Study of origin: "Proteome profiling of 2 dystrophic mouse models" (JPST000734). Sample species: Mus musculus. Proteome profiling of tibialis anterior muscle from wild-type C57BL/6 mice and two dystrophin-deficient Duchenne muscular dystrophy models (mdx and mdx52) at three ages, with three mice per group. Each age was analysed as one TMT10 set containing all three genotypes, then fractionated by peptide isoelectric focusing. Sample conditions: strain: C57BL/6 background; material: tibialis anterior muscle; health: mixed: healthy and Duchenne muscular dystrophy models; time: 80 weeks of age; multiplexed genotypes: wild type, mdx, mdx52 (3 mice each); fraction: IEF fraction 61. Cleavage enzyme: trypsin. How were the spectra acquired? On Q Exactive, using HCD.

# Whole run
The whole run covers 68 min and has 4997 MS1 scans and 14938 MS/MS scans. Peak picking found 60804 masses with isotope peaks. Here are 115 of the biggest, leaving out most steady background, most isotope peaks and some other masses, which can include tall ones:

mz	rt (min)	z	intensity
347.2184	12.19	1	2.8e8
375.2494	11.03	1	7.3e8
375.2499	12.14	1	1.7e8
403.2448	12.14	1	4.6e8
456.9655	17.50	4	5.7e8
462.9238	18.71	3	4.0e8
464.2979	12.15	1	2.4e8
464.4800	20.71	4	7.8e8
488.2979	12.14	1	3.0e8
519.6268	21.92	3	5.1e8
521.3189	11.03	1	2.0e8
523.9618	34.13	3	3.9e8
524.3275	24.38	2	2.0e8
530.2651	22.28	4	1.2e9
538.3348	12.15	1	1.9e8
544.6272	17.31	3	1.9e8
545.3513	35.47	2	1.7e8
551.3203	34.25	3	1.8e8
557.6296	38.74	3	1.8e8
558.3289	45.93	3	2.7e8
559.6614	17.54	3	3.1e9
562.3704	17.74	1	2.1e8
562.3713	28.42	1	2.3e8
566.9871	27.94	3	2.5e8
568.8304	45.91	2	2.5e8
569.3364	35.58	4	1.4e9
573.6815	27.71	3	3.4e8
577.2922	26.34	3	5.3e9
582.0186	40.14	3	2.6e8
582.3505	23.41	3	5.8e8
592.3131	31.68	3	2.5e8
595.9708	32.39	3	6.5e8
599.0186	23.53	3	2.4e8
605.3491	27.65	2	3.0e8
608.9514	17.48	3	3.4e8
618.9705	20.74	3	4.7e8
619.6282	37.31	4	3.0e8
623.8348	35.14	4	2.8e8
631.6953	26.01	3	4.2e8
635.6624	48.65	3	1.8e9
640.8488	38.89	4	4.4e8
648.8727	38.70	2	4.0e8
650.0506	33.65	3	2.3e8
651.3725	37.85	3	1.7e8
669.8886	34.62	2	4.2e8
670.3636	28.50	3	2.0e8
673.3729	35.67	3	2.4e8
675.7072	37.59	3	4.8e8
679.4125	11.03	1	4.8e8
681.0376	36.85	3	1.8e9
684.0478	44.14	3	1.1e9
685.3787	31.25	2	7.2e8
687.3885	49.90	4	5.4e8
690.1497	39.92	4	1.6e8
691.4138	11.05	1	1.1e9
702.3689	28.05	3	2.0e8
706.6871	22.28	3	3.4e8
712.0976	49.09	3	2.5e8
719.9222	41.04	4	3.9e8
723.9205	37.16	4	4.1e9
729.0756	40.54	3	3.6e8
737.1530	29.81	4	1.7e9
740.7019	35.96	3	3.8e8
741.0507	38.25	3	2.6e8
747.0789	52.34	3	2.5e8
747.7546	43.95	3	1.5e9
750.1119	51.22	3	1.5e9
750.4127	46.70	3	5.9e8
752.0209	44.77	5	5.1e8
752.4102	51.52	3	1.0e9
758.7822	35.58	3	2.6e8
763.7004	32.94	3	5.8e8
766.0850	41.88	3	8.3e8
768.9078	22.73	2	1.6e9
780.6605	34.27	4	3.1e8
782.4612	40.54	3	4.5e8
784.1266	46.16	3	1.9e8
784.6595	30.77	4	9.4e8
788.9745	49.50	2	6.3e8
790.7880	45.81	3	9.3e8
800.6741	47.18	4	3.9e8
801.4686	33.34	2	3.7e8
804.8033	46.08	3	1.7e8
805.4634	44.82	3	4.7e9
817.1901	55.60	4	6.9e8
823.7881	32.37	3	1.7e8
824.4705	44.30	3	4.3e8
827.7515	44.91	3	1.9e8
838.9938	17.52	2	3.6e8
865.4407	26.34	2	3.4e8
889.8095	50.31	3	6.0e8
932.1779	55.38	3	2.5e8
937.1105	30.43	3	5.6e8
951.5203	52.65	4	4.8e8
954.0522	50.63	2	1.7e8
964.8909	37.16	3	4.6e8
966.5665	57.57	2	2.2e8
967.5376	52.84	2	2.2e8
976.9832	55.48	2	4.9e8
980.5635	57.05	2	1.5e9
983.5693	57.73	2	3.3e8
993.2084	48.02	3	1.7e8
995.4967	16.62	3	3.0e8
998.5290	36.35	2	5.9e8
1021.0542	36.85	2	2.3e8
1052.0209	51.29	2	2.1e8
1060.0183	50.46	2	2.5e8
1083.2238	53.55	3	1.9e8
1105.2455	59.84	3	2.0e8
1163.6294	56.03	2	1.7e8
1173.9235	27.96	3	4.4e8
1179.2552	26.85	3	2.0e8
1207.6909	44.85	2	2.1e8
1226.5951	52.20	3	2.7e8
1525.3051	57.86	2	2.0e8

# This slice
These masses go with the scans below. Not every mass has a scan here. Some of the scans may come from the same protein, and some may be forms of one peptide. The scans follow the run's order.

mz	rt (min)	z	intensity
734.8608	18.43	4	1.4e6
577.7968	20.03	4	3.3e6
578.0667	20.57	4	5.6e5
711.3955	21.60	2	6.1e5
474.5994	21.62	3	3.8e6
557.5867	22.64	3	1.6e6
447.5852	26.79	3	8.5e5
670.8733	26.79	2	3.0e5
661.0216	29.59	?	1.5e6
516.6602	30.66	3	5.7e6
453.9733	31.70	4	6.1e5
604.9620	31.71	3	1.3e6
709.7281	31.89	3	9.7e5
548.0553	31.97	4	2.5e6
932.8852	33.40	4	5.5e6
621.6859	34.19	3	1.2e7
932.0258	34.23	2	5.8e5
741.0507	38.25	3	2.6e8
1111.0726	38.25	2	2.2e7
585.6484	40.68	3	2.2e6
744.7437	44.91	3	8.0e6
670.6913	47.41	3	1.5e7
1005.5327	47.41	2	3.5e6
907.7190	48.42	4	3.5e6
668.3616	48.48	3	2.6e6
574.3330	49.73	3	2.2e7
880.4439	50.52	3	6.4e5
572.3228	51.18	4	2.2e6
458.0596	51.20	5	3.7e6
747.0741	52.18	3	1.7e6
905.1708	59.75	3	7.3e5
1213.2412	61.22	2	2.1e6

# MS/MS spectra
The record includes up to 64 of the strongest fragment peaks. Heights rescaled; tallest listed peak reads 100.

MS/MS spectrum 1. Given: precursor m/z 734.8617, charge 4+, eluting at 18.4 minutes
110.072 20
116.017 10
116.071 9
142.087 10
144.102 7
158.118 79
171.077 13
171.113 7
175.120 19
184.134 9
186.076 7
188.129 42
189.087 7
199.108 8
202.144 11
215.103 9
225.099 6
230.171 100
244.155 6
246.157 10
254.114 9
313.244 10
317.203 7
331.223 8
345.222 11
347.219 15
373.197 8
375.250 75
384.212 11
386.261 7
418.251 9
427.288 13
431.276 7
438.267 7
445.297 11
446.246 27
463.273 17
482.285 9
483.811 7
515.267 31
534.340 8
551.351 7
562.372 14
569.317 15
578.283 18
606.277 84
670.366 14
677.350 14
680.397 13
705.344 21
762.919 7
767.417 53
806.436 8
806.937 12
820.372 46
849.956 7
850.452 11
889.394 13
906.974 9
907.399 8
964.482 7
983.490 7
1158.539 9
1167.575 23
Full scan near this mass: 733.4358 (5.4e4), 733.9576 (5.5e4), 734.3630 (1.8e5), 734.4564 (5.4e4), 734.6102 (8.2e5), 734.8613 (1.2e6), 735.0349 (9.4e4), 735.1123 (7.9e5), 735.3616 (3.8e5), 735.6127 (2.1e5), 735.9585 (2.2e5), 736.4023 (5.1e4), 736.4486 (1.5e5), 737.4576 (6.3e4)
Putative peptide: (tmt)-SEC(cam)VDSTDNSSK(tmt)PSSEPTSHVAR via the M+1 peak
Certainty: 99%
Source protein: Microtubule-associated serine/threonine-protein kinase 4 (Mast4, Q811L6)
Assigned peaks: 110.072 imm H, 171.077 int(ST-H2O), 171.113 int(VA), 175.120 y1, 189.087 int(ST), 199.108 int(PT), 215.103 int(VD), 225.099 int(SH), 230.171 whole tag, 246.157 y2, 317.203 b1, 345.222 y3, 384.212 y7++, 418.251 a2, 427.288 int(SK(tmt)-H2O), 445.297 int(SK(tmt)), 446.246 b2, 482.285 y4, 569.317 y5, 578.283 a3, 606.277 b3, 670.366 y6, 677.350 a4, 705.344 b4, 762.919 y12++, 767.417 y7, 806.436 y13++, 806.937 y13++ iso1, 820.372 b5, 849.956 y14++, 850.452 y14++ iso1, 889.394 b6-H2O, 906.974 y15++, 907.399 b6, 964.482 y16++, 983.490 y9, 1167.575 y11

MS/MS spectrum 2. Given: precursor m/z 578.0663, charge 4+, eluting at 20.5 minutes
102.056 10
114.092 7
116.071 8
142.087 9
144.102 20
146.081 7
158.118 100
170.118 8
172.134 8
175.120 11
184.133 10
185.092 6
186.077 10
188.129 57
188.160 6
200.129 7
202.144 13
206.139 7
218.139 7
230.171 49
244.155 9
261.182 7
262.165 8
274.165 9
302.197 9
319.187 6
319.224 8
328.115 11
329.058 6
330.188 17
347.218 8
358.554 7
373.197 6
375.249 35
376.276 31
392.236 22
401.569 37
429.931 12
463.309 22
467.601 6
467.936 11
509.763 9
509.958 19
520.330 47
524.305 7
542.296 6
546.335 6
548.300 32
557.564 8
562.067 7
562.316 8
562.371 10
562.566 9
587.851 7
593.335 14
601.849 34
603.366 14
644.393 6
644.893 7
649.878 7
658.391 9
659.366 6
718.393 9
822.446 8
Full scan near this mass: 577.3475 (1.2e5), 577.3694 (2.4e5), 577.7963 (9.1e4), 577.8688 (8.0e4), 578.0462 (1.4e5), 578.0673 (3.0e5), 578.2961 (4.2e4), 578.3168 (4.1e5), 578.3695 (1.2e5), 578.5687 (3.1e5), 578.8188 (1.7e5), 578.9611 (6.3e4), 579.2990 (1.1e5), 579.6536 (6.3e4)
Putative peptide: (tmt)-TRGDK(tmt)GEIPDDM(ox)GSK(tmt)
Certainty: 99%
Source protein: Disks large homolog 1 (Dlg1, Q811D0)
Assigned peaks: 102.056 imm E, 230.171 whole tag, 328.115 int(PDD), 330.188 b4++, 358.554 b6+++, 376.276 y1, 401.569 b7+++, 463.309 y2, 509.958 b10+++, 520.330 y3, 548.300 b11+++, 562.067 prec-CH4SO++++, 562.316 prec-CH4SO++++ iso1, 562.566 prec-CH4SO++++ iso2, 593.335 b7-NH3++, 601.849 b7++, 603.366 y4-CH4SO, 649.878 b8-NH3++, 658.391 b8++, 659.366 b4, 718.393 y5-CH4SO

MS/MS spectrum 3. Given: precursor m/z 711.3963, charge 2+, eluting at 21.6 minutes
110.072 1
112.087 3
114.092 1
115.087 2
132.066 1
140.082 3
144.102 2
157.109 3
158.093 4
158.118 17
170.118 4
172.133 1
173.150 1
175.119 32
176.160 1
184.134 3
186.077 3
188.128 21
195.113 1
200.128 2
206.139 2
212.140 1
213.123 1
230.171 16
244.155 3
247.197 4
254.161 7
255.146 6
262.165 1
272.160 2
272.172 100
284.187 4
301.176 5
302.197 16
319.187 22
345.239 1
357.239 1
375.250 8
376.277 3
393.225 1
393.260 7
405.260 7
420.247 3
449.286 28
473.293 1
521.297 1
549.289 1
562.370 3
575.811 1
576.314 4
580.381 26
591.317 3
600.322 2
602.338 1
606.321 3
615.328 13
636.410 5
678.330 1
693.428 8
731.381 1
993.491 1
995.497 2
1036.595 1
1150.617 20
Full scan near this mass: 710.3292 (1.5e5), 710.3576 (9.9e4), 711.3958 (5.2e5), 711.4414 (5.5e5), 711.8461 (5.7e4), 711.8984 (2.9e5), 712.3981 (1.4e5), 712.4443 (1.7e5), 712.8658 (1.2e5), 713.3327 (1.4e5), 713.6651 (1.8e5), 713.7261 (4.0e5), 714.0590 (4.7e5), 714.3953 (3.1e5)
Putative peptide: (tmt)-W(kyn)EEK(tmt)DPR
Certainty: 90%
Source protein: NADH dehydrogenase [ubiquinone] 1 alpha subcomplex subunit 8 (Ndufa8, Q9DCJ5)
Assigned peaks: 112.087 imm R-NH3, 157.109 y1-H2O, 158.093 y1-NH3, 175.119 y1, 230.171 whole tag, 254.161 y2-H2O, 255.146 y2-NH3, 272.172 y2, 420.247 b1, 473.293 int(K(tmt)D), 521.297 a2, 549.289 b2, 575.811 b5++, 602.338 int(EK(tmt)D), 615.328 b6-H2O++, 678.330 b3, 731.381 int(EEK(tmt)D), 1150.617 b5

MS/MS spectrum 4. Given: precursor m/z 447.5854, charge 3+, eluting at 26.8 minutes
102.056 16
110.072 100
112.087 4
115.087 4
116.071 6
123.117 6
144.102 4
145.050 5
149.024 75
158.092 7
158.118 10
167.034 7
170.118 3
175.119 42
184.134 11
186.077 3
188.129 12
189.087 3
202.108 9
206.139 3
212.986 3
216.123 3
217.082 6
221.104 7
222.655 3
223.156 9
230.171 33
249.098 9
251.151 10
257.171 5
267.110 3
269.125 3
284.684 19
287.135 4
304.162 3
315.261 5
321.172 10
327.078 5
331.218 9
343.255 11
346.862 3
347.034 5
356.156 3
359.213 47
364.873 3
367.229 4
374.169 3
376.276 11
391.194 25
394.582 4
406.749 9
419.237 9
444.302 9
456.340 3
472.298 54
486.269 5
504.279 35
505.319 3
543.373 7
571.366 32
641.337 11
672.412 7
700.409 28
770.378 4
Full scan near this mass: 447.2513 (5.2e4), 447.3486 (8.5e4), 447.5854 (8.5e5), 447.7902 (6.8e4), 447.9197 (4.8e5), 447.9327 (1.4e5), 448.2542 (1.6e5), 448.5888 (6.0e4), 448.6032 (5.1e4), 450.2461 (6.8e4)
Putative peptide: (tmt)-EIVEHLSER
Certainty: 99%
Source protein: UDP-glucuronosyltransferase 1A6 (Ugt1a6, Q64435)
Assigned peaks: 102.056 imm E, 110.072 imm H, 112.087 imm R-NH3, 158.092 y1-NH3, 175.119 y1, 189.087 int(SE-CO), 217.082 int(SE), 223.156 int(HL-CO), 230.171 whole tag, 249.098 int(EH-H2O), 251.151 int(HL), 267.110 int(EH), 287.135 y2-NH3, 304.162 y2, 321.172 y5++, 331.218 a1, 359.213 b1, 374.169 y3-NH3, 391.194 y3, 419.237 b5++, 444.302 a2, 472.298 b2, 486.269 y4-H2O, 504.279 y4, 543.373 a3, 571.366 b3, 641.337 y5, 672.412 a4, 700.409 b4, 770.378 y6

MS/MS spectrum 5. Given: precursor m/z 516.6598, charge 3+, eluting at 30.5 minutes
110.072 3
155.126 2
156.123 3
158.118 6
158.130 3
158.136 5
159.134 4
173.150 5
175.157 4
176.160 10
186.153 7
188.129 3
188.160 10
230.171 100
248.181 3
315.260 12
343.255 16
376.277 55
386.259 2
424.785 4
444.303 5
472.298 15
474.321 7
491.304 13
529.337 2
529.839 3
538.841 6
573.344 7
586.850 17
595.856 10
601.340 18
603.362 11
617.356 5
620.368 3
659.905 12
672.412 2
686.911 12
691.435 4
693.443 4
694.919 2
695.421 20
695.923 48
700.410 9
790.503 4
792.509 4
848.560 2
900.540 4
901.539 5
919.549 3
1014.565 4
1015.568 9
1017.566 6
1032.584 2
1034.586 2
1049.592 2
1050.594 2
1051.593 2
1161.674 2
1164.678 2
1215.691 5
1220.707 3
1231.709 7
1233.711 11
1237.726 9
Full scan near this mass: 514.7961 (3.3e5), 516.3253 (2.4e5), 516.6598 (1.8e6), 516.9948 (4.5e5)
Putative peptide: (tmt)-LEEVK(tmt)DK(tmt)
Certainty: 99%
Source protein: Calpastatin (Cast, P51125)
Assigned peaks: 230.171 whole tag, 315.260 a1, 343.255 b1, 376.277 y1, 424.785 y3++, 444.303 a2, 472.298 b2, 474.321 y4++, 491.304 y2, 529.337 b5++, 529.839 y5-H2O++, 538.841 y5++, 573.344 a3, 586.850 b6++, 601.340 b3, 603.362 y6++, 672.412 a4, 700.410 b4, 848.560 y3

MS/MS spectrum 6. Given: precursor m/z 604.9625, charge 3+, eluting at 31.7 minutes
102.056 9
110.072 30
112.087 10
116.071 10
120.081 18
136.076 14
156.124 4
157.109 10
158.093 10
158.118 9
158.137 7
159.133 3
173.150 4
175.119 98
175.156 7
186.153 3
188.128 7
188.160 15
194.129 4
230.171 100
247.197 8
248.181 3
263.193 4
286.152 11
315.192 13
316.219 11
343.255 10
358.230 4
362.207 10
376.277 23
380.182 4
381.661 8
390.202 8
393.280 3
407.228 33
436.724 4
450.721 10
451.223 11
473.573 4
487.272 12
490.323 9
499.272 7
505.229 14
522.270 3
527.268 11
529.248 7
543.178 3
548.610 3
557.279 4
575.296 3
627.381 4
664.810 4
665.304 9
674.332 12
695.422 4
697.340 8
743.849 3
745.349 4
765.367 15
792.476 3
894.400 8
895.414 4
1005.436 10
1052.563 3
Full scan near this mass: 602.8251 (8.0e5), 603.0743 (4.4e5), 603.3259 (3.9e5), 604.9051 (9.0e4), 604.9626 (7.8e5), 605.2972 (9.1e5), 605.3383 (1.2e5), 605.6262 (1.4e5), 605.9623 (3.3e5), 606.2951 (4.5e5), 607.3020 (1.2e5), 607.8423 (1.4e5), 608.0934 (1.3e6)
Putative peptide: (tmt)-C(cam)DK(tmt)EVYFAER and a calcium ion in place of two protons (+37.947 Da), position not fixed by the fragments
Certainty: 90%
Source protein: Cysteine-rich protein 1 (Crip1, P63254)
Assigned peaks: 102.056 imm E, 112.087 imm R-NH3, 120.081 imm F, 136.076 imm Y, 157.109 y1-H2O, 158.093 y1-NH3, 175.119 y1, 230.171 whole tag, 286.152 y2-H2O, 362.207 a1, 390.202 b1, 450.721 b3++, 451.223 b3++ iso1, 522.270 y4, 543.178 b2

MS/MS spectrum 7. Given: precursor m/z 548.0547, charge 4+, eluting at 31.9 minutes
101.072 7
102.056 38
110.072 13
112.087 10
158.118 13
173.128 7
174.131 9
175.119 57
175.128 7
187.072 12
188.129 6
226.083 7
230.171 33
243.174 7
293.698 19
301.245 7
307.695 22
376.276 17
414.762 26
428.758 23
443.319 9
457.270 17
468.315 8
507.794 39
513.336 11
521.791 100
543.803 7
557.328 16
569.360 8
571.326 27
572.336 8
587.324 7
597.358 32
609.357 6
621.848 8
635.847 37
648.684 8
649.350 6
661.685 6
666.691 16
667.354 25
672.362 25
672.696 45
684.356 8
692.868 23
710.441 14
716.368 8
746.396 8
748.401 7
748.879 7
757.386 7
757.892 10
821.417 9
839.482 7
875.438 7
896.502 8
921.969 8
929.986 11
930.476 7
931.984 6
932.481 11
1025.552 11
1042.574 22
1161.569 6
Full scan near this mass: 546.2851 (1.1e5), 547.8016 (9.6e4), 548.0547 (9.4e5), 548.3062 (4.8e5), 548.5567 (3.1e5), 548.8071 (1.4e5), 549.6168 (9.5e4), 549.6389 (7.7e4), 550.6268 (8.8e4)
Putative peptide: no confident match

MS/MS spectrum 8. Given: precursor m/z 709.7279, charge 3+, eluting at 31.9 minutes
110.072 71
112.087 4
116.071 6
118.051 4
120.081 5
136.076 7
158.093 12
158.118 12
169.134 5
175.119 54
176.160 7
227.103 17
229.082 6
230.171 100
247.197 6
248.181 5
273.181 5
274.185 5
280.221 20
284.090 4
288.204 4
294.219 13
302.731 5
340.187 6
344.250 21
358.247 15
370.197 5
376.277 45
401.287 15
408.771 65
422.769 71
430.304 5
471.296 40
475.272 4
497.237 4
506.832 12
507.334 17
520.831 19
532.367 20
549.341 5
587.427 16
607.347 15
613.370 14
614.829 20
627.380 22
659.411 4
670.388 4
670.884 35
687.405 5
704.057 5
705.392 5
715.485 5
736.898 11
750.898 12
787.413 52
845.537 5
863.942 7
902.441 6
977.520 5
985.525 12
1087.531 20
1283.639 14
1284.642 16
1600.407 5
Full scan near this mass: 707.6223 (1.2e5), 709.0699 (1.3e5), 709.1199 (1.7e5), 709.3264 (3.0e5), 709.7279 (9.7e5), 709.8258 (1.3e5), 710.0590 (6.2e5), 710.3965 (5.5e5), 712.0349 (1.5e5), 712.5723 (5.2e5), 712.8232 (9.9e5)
Putative peptide: (tmt)-K(tmt)QEPVGQDC(cam)PELLR
Certainty: 99%
Source protein: Mixed lineage kinase domain-like protein (Mlkl, Q9D2Y4)
Assigned peaks: 112.087 imm R-NH3, 158.093 y1-NH3, 175.119 y1, 227.103 int(EP), 230.171 whole tag, 288.204 y2, 294.219 b1++, 340.187 int(PEL), 358.247 b2++, 401.287 y3, 422.769 b3++, 471.296 b4++, 497.237 int(PVGQD), 520.831 b5++, 549.341 b6++, 587.427 b1, 613.370 b7++, 627.380 y5, 670.884 b8++, 704.057 prec-NH3+++, 715.485 b2, 750.898 b9++, 787.413 y6, 863.942 b11++, 902.441 y7, 1087.531 y9, 1283.639 y11, 1284.642 y11 iso1

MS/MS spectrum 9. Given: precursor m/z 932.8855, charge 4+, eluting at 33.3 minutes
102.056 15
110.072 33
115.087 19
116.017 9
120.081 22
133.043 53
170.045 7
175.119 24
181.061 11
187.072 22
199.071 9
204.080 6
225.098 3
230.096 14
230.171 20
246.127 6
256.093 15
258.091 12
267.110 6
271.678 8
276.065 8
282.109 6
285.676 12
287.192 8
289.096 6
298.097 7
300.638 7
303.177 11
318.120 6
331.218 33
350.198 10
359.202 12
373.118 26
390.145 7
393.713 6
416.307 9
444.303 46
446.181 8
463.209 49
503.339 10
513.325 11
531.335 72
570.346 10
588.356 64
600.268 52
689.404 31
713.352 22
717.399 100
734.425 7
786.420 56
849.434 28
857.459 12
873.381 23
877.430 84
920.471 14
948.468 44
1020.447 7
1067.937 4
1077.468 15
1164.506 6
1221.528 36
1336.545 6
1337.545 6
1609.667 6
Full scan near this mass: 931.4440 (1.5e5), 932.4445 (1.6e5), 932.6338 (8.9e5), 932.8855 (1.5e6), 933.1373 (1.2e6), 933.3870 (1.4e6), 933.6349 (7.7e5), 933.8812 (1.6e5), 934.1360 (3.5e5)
Putative peptide: (tmt)-TLSGEC(cam)APC(cam)DC(cam)NGNSHEC(cam)LDGSGFC(cam)LHC(cam)QR via the M+1 peak
Certainty: 90%
Source protein: Laminin subunit alpha-4 (Lama4, P97927)
Assigned peaks: 102.056 imm E, 110.072 imm H, 120.081 imm F, 133.043 imm C(cam), 175.119 y1, 187.072 int(GE), 225.098 int(SH), 230.096 int(PC(cam)-CO), 230.171 whole tag, 258.091 int(PC(cam)), 267.110 int(HE), 276.065 int(C(cam)D), 289.096 int(C(cam)Q), 298.097 int(HC(cam)), 300.638 y4++, 303.177 y2, 331.218 b1, 373.118 int(PC(cam)D), 416.307 a2, 444.303 b2, 463.209 y3, 503.339 a3, 513.325 b3-H2O, 531.335 b3, 570.346 b4-H2O, 588.356 b4, 600.268 y4, 689.404 a5, 713.352 y5, 717.399 b5, 849.434 a6, 873.381 y6, 877.430 b6, 920.471 a7, 948.468 b7, 1020.447 y7, 1077.468 y8, 1164.506 y9, 1221.528 y10, 1336.545 y11, 1337.545 y11 iso1, 1609.667 y13

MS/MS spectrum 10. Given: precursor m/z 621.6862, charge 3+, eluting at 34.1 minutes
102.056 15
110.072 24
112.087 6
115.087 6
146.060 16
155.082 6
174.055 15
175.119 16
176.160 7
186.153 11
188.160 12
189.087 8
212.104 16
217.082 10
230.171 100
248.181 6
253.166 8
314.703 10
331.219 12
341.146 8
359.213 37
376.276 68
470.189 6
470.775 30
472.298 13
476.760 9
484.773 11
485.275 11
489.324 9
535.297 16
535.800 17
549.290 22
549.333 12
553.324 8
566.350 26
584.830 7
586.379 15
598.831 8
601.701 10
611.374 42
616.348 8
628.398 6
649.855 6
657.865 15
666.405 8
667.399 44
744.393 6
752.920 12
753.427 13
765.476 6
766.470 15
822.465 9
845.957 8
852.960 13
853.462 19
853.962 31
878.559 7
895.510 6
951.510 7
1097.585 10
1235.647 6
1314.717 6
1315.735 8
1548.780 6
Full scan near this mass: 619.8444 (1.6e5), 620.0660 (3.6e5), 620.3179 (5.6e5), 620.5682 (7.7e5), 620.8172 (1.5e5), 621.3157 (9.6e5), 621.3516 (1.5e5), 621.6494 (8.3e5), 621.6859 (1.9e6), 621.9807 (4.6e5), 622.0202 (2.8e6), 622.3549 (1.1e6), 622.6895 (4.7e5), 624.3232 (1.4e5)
Putative peptide: (tmt)-ELRPNEEVTW(kyn)K(tmt)
Certainty: 90%
Source protein: NADH dehydrogenase [ubiquinone] 1 beta subcomplex subunit 1 (Ndufb1, P0DN34)
Assigned peaks: 102.056 imm E, 112.087 imm R-NH3, 230.171 whole tag, 314.703 b3++, 331.219 a1, 341.146 int(PNE), 359.213 b1, 376.276 y1, 470.189 int(PNEE), 472.298 b2, 484.773 b6++, 485.275 b6++ iso1, 549.290 b7++, 566.350 y2, 598.831 b8++, 611.374 b3-NH3, 628.398 b3, 667.399 y3, 744.393 b10++, 752.920 y10++, 753.427 y10++ iso1, 766.470 y4, 822.465 b5-NH3, 895.510 y5, 951.510 b6-NH3, 1097.585 b7, 1235.647 y8

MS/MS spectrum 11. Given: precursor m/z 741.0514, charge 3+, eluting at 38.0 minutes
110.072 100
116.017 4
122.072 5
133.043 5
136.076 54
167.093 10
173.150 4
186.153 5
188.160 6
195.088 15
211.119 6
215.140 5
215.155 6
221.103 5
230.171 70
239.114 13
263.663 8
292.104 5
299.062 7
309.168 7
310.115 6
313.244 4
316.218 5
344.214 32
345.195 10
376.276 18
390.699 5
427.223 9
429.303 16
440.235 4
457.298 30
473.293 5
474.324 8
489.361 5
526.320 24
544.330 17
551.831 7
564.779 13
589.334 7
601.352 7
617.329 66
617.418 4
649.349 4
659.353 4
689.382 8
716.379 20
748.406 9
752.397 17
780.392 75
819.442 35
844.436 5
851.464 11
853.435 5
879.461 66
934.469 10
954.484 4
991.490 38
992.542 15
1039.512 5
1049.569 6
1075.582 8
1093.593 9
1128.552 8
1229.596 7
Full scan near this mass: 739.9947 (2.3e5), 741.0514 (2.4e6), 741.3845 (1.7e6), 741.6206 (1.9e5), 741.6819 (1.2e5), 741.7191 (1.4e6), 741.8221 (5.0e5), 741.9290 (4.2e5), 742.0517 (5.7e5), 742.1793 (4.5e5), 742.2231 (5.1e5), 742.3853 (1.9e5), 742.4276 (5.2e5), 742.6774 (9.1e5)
Putative peptide: (tmt)-NIC(cam)YVITHGDAK(tmt)DQE
Certainty: 99%
Source protein: Myosin regulatory light chain 11 (Myl11, P97457)
Assigned peaks: 110.072 imm H, 133.043 imm C(cam), 136.076 imm Y, 167.093 int(HG-CO), 195.088 int(HG), 211.119 int(TH-CO), 215.140 int(IT), 221.103 int(TH-H2O), 230.171 whole tag, 239.114 int(TH), 310.115 int(HGD), 316.218 a1, 344.214 b1, 429.303 a2, 457.298 b2, 473.293 int(K(tmt)D), 544.330 int(DAK(tmt)), 564.779 y8++, 589.334 a3, 601.352 int(K(tmt)DQ), 617.329 b3, 659.353 int(DAK(tmt)D), 748.406 y4, 752.397 a4, 780.392 b4, 819.442 y5, 851.464 a5, 879.461 b5, 934.469 y6, 991.490 y7, 992.542 b6, 1075.582 b7-H2O, 1093.593 b7, 1128.552 y8, 1229.596 y9

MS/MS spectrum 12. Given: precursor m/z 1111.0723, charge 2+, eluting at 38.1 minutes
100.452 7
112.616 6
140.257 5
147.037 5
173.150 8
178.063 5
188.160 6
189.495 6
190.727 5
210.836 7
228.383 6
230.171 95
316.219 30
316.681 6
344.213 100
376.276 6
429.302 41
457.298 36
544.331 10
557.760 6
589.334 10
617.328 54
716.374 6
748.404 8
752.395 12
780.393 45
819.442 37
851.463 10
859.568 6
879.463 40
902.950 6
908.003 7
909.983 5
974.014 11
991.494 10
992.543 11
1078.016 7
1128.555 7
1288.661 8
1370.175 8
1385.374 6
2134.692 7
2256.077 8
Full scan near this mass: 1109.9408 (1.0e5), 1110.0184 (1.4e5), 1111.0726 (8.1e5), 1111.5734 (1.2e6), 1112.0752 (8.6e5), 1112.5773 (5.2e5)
Same neutral mass as scan 11, at another charge and at about the same time. Recurring here: that scan's b3, b4, b5, b6, y4, y5, y7 and y8.
Putative peptide: (tmt)-NIC(cam)YVITHGDAK(tmt)DQE
Certainty: 95%
Source protein: Myosin regulatory light chain 11 (Myl11, P97457)
Assigned peaks: 230.171 whole tag, 316.219 a1, 344.213 b1, 429.302 a2, 457.298 b2, 544.331 int(DAK(tmt)), 589.334 a3, 617.328 b3, 748.404 y4, 752.395 a4, 780.393 b4, 819.442 y5, 851.463 a5, 879.463 b5, 991.494 y7, 992.543 b6, 1128.555 y8

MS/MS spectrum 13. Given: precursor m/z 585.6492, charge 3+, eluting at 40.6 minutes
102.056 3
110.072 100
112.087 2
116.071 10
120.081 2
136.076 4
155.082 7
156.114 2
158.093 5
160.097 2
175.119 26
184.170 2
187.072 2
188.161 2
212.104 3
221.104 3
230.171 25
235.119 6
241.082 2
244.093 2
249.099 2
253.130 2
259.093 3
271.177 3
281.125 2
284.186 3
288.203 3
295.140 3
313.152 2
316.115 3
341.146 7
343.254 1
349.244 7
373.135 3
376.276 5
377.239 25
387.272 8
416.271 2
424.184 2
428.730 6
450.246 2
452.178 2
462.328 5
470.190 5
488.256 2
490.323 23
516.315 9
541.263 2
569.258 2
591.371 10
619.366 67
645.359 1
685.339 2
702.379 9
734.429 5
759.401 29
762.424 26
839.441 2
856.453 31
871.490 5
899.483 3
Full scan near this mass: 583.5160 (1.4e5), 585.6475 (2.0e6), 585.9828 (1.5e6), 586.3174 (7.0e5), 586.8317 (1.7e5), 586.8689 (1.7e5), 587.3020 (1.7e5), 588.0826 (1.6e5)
Putative peptide: (tmt)-FLEE(me)HPGGEEVLR
Certainty: 90%
Source protein: Cytochrome b5 (Cyb5a, P56395)
Assigned peaks: 102.056 imm E, 110.072 imm H, 112.087 imm R-NH3, 120.081 imm F, 155.082 int(PG), 158.093 y1-NH3, 175.119 y1, 187.072 int(GE), 212.104 int(PGG), 230.171 whole tag, 235.119 int(HP), 241.082 int(EE-H2O), 244.093 int(GGE), 253.130 int(E(me)H-CO), 259.093 int(EE), 271.177 y2-NH3, 281.125 int(E(me)H), 288.203 y2, 316.115 int(GEE), 341.146 int(PGGE), 349.244 a1, 373.135 int(GGEE), 377.239 b1, 387.272 y3, 428.730 y8++, 450.246 b5++, 462.328 a2, 470.190 int(PGGEE), 488.256 y9-H2O++, 490.323 b2, 516.315 y4, 569.258 int(PGGEEV), 591.371 a3, 619.366 b3, 645.359 y5, 702.379 y6, 734.429 a4, 759.401 y7, 762.424 b4, 856.453 y8, 871.490 a5, 899.483 b5

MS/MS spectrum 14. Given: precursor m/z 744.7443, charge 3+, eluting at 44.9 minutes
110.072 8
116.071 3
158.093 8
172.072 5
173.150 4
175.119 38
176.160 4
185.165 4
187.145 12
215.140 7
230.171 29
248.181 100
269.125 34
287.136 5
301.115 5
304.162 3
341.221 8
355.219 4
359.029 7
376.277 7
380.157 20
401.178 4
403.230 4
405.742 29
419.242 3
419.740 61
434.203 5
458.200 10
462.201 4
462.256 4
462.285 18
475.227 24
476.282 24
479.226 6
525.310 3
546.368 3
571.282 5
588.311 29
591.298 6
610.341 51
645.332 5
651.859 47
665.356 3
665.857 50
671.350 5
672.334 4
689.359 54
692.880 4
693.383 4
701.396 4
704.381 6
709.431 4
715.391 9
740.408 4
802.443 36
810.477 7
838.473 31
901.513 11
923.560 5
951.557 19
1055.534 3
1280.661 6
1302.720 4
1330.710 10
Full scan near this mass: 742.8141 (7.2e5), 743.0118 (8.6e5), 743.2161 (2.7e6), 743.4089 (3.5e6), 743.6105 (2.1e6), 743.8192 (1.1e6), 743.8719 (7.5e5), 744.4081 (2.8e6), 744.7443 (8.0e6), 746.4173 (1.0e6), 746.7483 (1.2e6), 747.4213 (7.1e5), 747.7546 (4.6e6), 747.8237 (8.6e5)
Putative peptide: no confident match

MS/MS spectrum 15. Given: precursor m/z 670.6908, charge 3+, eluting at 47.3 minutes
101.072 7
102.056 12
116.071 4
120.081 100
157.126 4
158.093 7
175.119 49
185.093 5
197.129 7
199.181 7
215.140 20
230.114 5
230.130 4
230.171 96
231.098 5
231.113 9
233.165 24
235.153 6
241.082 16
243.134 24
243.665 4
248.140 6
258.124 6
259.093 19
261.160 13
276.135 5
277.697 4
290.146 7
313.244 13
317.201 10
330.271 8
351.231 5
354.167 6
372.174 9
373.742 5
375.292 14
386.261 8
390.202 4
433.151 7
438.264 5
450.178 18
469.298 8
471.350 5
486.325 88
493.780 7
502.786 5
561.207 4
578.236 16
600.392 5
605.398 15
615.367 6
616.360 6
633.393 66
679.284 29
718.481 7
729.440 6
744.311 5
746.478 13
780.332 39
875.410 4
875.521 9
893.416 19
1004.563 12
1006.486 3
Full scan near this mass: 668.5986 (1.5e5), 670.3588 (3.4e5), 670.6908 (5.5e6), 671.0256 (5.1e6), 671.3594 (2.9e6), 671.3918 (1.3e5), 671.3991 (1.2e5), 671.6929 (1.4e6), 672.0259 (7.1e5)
Putative peptide: K(tmt)QFLEELLTTQC(cam)DR
Certainty: 90%
Next best: (tmt)-KQFLEELLTTQC(cam)DR (confidence 10%)
The peaks do not settle the modification site.
Source protein: Myosin regulatory light chain 11 (Myl11, P97457)
Assigned peaks, assuming the first: 101.072 imm Q, 102.056 imm E, 120.081 imm F, 158.093 y1-NH3, 175.119 y1, 197.129 int(LT-H2O), 215.140 int(LT), 230.114 int(TQ), 230.171 whole tag, 231.098 int(EE-CO), 233.165 int(FL-CO), 235.153 b2-NH3++, 241.082 int(EE-H2O), 243.134 int(LE), 243.665 b2++, 248.140 int(QF-CO), 259.093 int(EE), 261.160 int(FL), 276.135 int(QF), 290.146 y2, 317.201 b3++, 330.271 a1, 373.742 b4++, 390.202 int(FLE), 433.151 y3-NH3, 438.264 b5++, 450.178 y3, 469.298 b2-NH3, 486.325 b2, 493.780 b6-H2O++, 502.786 b6++, 561.207 y4-NH3, 578.236 y4, 605.398 a3, 616.360 b3-NH3, 633.393 b3, 679.284 y5, 718.481 a4, 746.478 b4, 780.332 y6, 875.410 y7-H2O, 875.521 b5, 893.416 y7, 1004.563 b6

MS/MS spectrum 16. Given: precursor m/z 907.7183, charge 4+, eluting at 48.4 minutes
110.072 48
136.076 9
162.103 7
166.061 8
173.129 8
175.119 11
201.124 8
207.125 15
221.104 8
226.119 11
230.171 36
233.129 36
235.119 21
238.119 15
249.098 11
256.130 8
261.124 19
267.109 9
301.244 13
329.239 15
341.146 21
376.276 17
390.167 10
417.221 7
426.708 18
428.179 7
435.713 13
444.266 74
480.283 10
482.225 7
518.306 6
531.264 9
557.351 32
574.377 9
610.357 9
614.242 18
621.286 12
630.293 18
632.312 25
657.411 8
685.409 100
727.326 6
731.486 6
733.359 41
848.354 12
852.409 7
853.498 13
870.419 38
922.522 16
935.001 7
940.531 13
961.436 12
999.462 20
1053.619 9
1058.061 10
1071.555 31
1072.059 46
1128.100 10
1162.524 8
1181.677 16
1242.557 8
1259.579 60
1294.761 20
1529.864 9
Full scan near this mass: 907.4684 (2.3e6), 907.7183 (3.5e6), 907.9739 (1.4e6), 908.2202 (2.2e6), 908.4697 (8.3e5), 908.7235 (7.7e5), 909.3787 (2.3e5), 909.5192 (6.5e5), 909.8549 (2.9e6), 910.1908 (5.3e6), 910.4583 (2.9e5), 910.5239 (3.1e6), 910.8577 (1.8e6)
Putative peptide: (tmt)-VDIQPASLQLPHPQDSGEIIPYEHTTNQNR via the M+1 peak
Certainty: 99%
Source protein: Alpha-protein kinase 2 (Alpk2, Q91ZB0)
Assigned peaks: 110.072 imm H, 136.076 imm Y, 173.129 int(SL-CO), 175.119 y1, 201.124 int(SL), 207.125 int(PH-CO), 226.119 int(QP), 230.171 whole tag, 233.129 int(PY-CO), 235.119 int(PH), 238.119 int(PAS-H2O), 249.098 int(EH-H2O), 256.130 int(PAS), 261.124 int(PY), 267.109 int(EH), 301.244 a1, 329.239 b1, 341.146 int(PQD), 390.167 int(PYE), 417.221 y3, 426.708 y7-H2O++, 428.179 int(PQDS), 435.713 y7++, 444.266 b2, 531.264 y4, 557.351 b3, 610.357 int(PASLQL), 614.242 int(PQDSGE), 621.286 y10-H2O++, 630.293 y10++, 632.312 y5, 657.411 a4, 685.409 b4, 733.359 y6, 852.409 y7-H2O, 853.498 b6, 870.419 y7, 922.522 b7-H2O, 935.001 b15++, 940.531 b7, 999.462 y8, 1053.619 b8, 1071.555 b18++, 1072.059 b18++ iso1, 1128.100 b19++, 1162.524 y9, 1181.677 b9, 1242.557 y10-NH3, 1259.579 y10, 1294.761 b10

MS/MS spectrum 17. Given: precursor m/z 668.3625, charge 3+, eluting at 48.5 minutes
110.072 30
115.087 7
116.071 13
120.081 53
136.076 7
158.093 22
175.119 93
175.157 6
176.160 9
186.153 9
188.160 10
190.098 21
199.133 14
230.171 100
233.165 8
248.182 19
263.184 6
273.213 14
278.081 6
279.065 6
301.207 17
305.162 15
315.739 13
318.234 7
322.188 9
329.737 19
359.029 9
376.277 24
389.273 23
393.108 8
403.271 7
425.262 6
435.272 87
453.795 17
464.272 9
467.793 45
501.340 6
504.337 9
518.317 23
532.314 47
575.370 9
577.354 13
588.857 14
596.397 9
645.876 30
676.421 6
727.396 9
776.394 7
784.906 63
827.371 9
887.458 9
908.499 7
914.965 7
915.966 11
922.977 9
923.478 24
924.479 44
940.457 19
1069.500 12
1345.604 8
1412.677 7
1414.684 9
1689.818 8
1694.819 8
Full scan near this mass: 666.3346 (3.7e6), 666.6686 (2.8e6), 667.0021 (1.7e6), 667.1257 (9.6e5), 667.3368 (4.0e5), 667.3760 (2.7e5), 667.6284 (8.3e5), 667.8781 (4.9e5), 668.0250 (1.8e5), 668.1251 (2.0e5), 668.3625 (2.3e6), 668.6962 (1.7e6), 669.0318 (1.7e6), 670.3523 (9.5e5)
Putative peptide: (tmt)-AK(tmt)FEELNM(diox)DLFR
Certainty: 90%
Source protein: Endoplasmic reticulum chaperone BiP (Hspa5, P20029)
Assigned peaks: 120.081 imm F, 158.093 y1-NH3, 175.119 y1, 230.171 whole tag, 273.213 a1, 278.081 int(NM(diox)), 279.065 int(M(diox)D), 301.207 b1, 305.162 y2-NH3, 322.188 y2, 329.737 b2++, 393.108 int(NM(diox)D), 403.271 b3++, 435.272 y3, 467.793 b4++, 532.314 b5++, 588.857 b6++, 645.876 b7++, 727.396 b8++, 776.394 b9-NH3++, 784.906 b9++, 827.371 y6, 940.457 y7, 1069.500 y8, 1345.604 y10

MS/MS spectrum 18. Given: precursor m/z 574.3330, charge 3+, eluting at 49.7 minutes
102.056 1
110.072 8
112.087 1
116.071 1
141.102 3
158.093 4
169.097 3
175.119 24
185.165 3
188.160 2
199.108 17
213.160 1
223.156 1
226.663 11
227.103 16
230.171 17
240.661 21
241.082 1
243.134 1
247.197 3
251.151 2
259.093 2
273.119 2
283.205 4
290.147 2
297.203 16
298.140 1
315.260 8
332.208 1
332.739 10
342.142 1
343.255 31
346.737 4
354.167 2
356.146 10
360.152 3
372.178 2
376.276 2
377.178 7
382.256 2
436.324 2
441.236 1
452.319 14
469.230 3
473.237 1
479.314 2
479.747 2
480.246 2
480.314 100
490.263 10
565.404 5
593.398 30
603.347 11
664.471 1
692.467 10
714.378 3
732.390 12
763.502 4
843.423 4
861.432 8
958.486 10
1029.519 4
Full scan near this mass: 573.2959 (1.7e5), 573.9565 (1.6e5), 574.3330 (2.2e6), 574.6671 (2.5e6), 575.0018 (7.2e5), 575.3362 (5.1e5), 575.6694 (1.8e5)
Putative peptide: (tmt)-LHLVAPEELLSDR
Certainty: 99%
Source protein: a variant or close relative of Transforming, acidic coiled-coil containing protein 2 (Tacc2, E9Q8T1)
Assigned peaks: 102.056 imm E, 110.072 imm H, 112.087 imm R-NH3, 141.102 int(AP-CO), 158.093 y1-NH3, 169.097 int(AP), 175.119 y1, 185.165 int(LV-CO), 199.108 int(PE-CO), 213.160 int(LV), 223.156 int(HL-CO), 227.103 int(PE), 230.171 whole tag, 240.661 b2++, 241.082 int(EE-H2O), 243.134 int(EL), 251.151 int(HL), 259.093 int(EE), 273.119 y2-NH3, 290.147 y2, 297.203 b3++, 298.140 int(APE), 315.260 a1, 343.255 b1, 346.737 b4++, 354.167 int(EEL-H2O), 356.146 int(PEE), 360.152 y3-NH3, 372.178 int(EEL), 377.178 y3, 382.256 b5++, 452.319 a2, 469.230 int(PEEL), 473.237 y4-NH3, 479.747 y8++, 480.246 y8++ iso1, 480.314 b2, 490.263 y4, 565.404 a3, 593.398 b3, 603.347 y5, 664.471 a4, 692.467 b4, 714.378 y6-H2O, 732.390 y6, 763.502 b5, 843.423 y7-H2O, 861.432 y7, 958.486 y8, 1029.519 y9

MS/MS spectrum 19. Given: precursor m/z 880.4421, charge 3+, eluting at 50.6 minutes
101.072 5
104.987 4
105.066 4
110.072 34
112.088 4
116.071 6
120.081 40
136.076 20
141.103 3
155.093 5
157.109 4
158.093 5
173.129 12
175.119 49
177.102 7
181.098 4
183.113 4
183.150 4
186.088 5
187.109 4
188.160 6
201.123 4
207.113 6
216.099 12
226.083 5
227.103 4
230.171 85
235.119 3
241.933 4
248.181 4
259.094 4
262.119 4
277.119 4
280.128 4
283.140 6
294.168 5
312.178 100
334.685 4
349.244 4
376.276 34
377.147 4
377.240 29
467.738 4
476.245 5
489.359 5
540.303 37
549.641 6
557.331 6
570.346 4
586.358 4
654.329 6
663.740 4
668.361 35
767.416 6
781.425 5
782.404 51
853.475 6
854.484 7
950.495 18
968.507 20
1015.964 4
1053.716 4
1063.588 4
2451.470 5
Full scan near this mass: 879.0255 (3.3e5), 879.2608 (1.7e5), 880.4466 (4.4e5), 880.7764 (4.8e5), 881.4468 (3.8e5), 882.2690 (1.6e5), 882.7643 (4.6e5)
Putative peptide: (tmt)-FYQNVSISQGEGGFEINLDHR
Certainty: 90%
Source protein: ATP synthase mitochondrial F1 complex assembly factor 2 (Atpaf2, Q91YY4)
Assigned peaks: 101.072 imm Q, 110.072 imm H, 112.088 imm R-NH3, 120.081 imm F, 136.076 imm Y, 157.109 y1-H2O, 158.093 y1-NH3, 173.129 int(SI-CO), 175.119 y1, 183.113 int(SI-H2O), 186.088 int(QG), 187.109 int(VS), 201.123 int(SI), 216.099 int(SQ), 230.171 whole tag, 262.119 int(GGF), 277.119 int(FE), 294.168 y2-H2O, 312.178 y2, 349.244 a1, 377.240 b1, 540.303 b2, 654.329 y5, 668.361 b3, 767.416 y6, 782.404 b4, 950.495 b6-H2O, 968.507 b6, 1063.588 b7-H2O

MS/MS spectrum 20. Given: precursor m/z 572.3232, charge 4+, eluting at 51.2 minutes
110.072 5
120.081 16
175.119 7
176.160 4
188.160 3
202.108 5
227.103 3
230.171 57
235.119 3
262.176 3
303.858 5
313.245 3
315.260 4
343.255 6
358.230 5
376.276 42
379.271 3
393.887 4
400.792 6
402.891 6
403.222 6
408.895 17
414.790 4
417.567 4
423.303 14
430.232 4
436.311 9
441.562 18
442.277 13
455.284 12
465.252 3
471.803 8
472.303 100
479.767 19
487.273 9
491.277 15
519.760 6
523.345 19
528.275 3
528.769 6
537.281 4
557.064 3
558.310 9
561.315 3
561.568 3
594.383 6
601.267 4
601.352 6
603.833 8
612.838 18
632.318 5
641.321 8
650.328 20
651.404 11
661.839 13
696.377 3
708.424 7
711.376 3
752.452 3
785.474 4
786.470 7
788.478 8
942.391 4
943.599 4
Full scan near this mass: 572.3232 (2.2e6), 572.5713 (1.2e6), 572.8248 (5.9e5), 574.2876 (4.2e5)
Putative peptide: (tmt)-LK(tmt)GADPEDVITGAFK(tmt) with a calcium ion in place of two protons (+37.947 Da) (unlocalised)
Certainty: 90%
Source protein: Myosin regulatory light chain 11 (Myl11, P97457)
Assigned peaks: 120.081 imm F, 230.171 whole tag, 262.176 y2++, 315.260 a1, 343.255 b1, 376.276 y1, 379.271 b3++, 414.790 b4++, 472.303 b5++, 523.345 y2, 594.383 y3, 601.352 int(K(tmt)GAD), 651.404 y4, 661.839 b8++, 711.376 b9++, 752.452 y5, 943.599 b5

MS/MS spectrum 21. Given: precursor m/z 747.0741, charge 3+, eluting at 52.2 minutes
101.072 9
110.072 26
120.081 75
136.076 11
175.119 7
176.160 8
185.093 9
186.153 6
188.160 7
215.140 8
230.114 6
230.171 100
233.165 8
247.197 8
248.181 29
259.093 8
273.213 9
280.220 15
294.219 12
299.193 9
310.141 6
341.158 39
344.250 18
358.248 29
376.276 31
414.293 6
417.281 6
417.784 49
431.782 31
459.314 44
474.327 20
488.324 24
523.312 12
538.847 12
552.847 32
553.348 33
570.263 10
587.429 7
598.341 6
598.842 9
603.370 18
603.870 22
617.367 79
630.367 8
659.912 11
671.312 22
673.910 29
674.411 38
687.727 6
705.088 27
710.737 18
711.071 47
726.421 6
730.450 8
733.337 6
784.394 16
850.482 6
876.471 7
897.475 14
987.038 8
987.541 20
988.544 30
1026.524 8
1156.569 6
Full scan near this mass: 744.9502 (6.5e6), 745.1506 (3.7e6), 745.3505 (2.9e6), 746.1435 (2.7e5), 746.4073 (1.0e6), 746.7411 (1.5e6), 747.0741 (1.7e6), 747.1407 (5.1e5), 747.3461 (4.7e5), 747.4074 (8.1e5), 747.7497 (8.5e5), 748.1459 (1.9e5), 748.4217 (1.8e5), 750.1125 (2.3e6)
Relative to scan 15, the neutral mass is about 229.15 Da heavier. Recurring here: that scan's y1. Shifted by that mass, divided by the ion's charge: that scan's b2++ to 358.248, b3++ to 431.782, b4++ to 488.324, b5++ to 552.847, b6++ to 617.367.
Putative peptide: (tmt)-K(tmt)QFLEELLTTQC(cam)DR
Certainty: 90%
Source protein: Myosin regulatory light chain 11 (Myl11, P97457)
Assigned peaks: 101.072 imm Q, 120.081 imm F, 175.119 y1, 230.171 whole tag, 294.219 b1++, 358.248 b2++, 431.782 b3++, 488.324 b4++, 552.847 b5++, 553.348 b5++ iso1, 587.429 b1, 617.367 b6++, 673.910 b7++, 674.411 b7++ iso1, 730.450 b8++

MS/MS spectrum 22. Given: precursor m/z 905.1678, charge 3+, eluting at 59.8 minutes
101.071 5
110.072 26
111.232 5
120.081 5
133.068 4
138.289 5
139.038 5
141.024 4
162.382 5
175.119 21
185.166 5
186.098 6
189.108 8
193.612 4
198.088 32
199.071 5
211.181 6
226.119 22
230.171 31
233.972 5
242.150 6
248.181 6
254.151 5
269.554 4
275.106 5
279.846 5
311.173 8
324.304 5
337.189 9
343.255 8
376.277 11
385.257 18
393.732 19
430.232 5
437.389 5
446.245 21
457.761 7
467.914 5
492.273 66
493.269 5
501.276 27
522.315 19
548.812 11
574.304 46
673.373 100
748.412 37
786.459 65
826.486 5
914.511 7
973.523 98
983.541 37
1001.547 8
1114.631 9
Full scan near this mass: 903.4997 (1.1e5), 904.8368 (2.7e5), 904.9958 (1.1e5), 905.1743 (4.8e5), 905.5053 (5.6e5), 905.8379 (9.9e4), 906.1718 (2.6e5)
Putative peptide: unassigned

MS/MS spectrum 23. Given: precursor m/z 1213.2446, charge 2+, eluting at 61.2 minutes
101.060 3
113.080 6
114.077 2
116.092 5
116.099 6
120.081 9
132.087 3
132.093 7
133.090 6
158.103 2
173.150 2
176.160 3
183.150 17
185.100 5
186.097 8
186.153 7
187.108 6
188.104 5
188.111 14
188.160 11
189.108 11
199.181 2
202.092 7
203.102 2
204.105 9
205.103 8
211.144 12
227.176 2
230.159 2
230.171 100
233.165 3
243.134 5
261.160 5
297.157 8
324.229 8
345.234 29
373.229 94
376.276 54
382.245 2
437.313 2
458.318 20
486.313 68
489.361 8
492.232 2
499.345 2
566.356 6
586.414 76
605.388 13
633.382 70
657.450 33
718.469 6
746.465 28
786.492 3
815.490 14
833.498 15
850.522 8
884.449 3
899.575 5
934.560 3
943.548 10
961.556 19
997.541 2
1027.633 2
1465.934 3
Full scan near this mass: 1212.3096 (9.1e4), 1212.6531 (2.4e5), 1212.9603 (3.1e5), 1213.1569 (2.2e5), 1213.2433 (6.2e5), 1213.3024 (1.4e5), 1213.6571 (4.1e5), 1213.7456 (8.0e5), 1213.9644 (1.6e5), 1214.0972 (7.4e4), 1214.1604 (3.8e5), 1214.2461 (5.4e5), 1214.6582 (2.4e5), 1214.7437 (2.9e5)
Putative peptide: (tmt)-E(me)IFLSQPILLELEAPLK(tmt)
Certainty: 90%
Source protein: Serine/threonine-protein phosphatase PP1-gamma catalytic subunit (Ppp1cc, P63087) (or a close relative)
Assigned peaks: 120.081 imm F, 183.150 int(PI-CO), 199.181 int(IL-CO), 211.144 int(PI), 227.176 int(IL), 230.171 whole tag, 233.165 int(IF-CO), 243.134 int(LE), 261.160 int(IF), 324.229 int(PIL), 345.234 a1, 373.229 b1, 376.276 y1, 437.313 int(PILL), 458.318 a2, 486.313 b2, 489.361 y2, 566.356 int(PILLE), 586.414 y3, 605.388 a3, 633.382 b3, 657.450 y4, 718.469 a4, 746.465 b4, 786.492 y5, 815.490 b5-H2O, 833.498 b5, 899.575 y6, 943.548 b6-H2O, 961.556 b6

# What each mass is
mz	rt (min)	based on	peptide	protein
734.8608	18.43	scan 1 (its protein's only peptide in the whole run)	(tmt)-SEC(cam)VDSTDNSSK(tmt)PSSEPTSHVAR via the M+1 peak	Mast4 (rests on one peptide)
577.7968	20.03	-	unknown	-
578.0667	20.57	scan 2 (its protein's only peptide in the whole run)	(tmt)-TRGDK(tmt)GEIPDDM(ox)GSK(tmt)	Dlg1 (rests on one peptide)
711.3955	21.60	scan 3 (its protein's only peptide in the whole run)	(tmt)-W(kyn)EEK(tmt)DPR	Ndufa8 (rests on one peptide)
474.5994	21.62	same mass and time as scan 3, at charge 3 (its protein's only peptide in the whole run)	(tmt)-W(kyn)EEK(tmt)DPR	Ndufa8 (rests on one peptide)
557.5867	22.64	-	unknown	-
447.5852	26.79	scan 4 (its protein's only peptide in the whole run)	(tmt)-EIVEHLSER	Ugt1a6 (rests on one peptide)
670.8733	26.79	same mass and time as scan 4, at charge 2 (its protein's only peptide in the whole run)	(tmt)-EIVEHLSER	Ugt1a6 (rests on one peptide)
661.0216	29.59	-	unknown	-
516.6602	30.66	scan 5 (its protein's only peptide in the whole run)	(tmt)-LEEVK(tmt)DK(tmt)	Cast (rests on one peptide)
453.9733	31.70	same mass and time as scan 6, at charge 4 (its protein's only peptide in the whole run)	(tmt)-C(cam)DK(tmt)EVYFAER with a calcium ion in place of two protons (+37.947 Da) (unlocalised)	Crip1 (rests on one peptide)
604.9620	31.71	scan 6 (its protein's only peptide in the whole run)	(tmt)-C(cam)DK(tmt)EVYFAER plus a calcium ion in place of two protons (+37.947 Da), site not determined	Crip1 (rests on one peptide)
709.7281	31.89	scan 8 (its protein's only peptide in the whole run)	(tmt)-K(tmt)QEPVGQDC(cam)PELLR	Mlkl (rests on one peptide)
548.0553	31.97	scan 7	unknown	-
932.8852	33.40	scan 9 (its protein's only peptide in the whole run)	(tmt)-TLSGEC(cam)APC(cam)DC(cam)NGNSHEC(cam)LDGSGFC(cam)LHC(cam)QR via the M+1 peak	Lama4 (rests on one peptide)
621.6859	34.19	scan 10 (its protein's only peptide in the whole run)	(tmt)-ELRPNEEVTW(kyn)K(tmt)	Ndufb1 (rests on one peptide)
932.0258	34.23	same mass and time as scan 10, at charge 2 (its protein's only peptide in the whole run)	(tmt)-ELRPNEEVTW(kyn)K(tmt)	Ndufb1 (rests on one peptide)
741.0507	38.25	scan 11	(tmt)-NIC(cam)YVITHGDAK(tmt)DQE	Myl11
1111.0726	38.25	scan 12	(tmt)-NIC(cam)YVITHGDAK(tmt)DQE	Myl11
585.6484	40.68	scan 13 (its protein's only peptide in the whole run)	(tmt)-FLEE(me)HPGGEEVLR	Cyb5a (rests on one peptide)
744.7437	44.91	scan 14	unknown	-
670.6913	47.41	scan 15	K(tmt)QFLEELLTTQC(cam)DR (site uncertain)	Myl11
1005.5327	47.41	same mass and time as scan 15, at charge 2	K(tmt)QFLEELLTTQC(cam)DR (site uncertain)	Myl11
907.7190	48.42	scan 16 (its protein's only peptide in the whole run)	(tmt)-VDIQPASLQLPHPQDSGEIIPYEHTTNQNR via the M+1 peak	Alpk2 (rests on one peptide)
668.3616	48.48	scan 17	(tmt)-AK(tmt)FEELNM(diox)DLFR	Hspa5
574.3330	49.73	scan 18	(tmt)-LHLVAPEELLSDR	a variant or close relative of Tacc2
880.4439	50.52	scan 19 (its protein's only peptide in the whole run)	(tmt)-FYQNVSISQGEGGFEINLDHR	Atpaf2 (rests on one peptide)
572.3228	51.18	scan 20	(tmt)-LK(tmt)GADPEDVITGAFK(tmt) + a calcium ion in place of two protons (+37.947 Da) (site open)	Myl11
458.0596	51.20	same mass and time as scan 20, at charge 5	(tmt)-LK(tmt)GADPEDVITGAFK(tmt) plus a calcium ion in place of two protons (+37.947 Da), site not determined	Myl11
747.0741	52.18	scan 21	(tmt)-K(tmt)QFLEELLTTQC(cam)DR	Myl11
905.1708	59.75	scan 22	unknown	-
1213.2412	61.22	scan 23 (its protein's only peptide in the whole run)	(tmt)-E(me)IFLSQPILLELEAPLK(tmt)	Ppp1cc (or a close relative) (rests on one peptide)

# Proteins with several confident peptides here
- Scans 11, 12, 15, 20 and 21: 3 peptides of Myosin regulatory light chain 11 (Myl11, P97457). These scans cover residues 91-105, 117-130 and 155-169 of its 169 residues.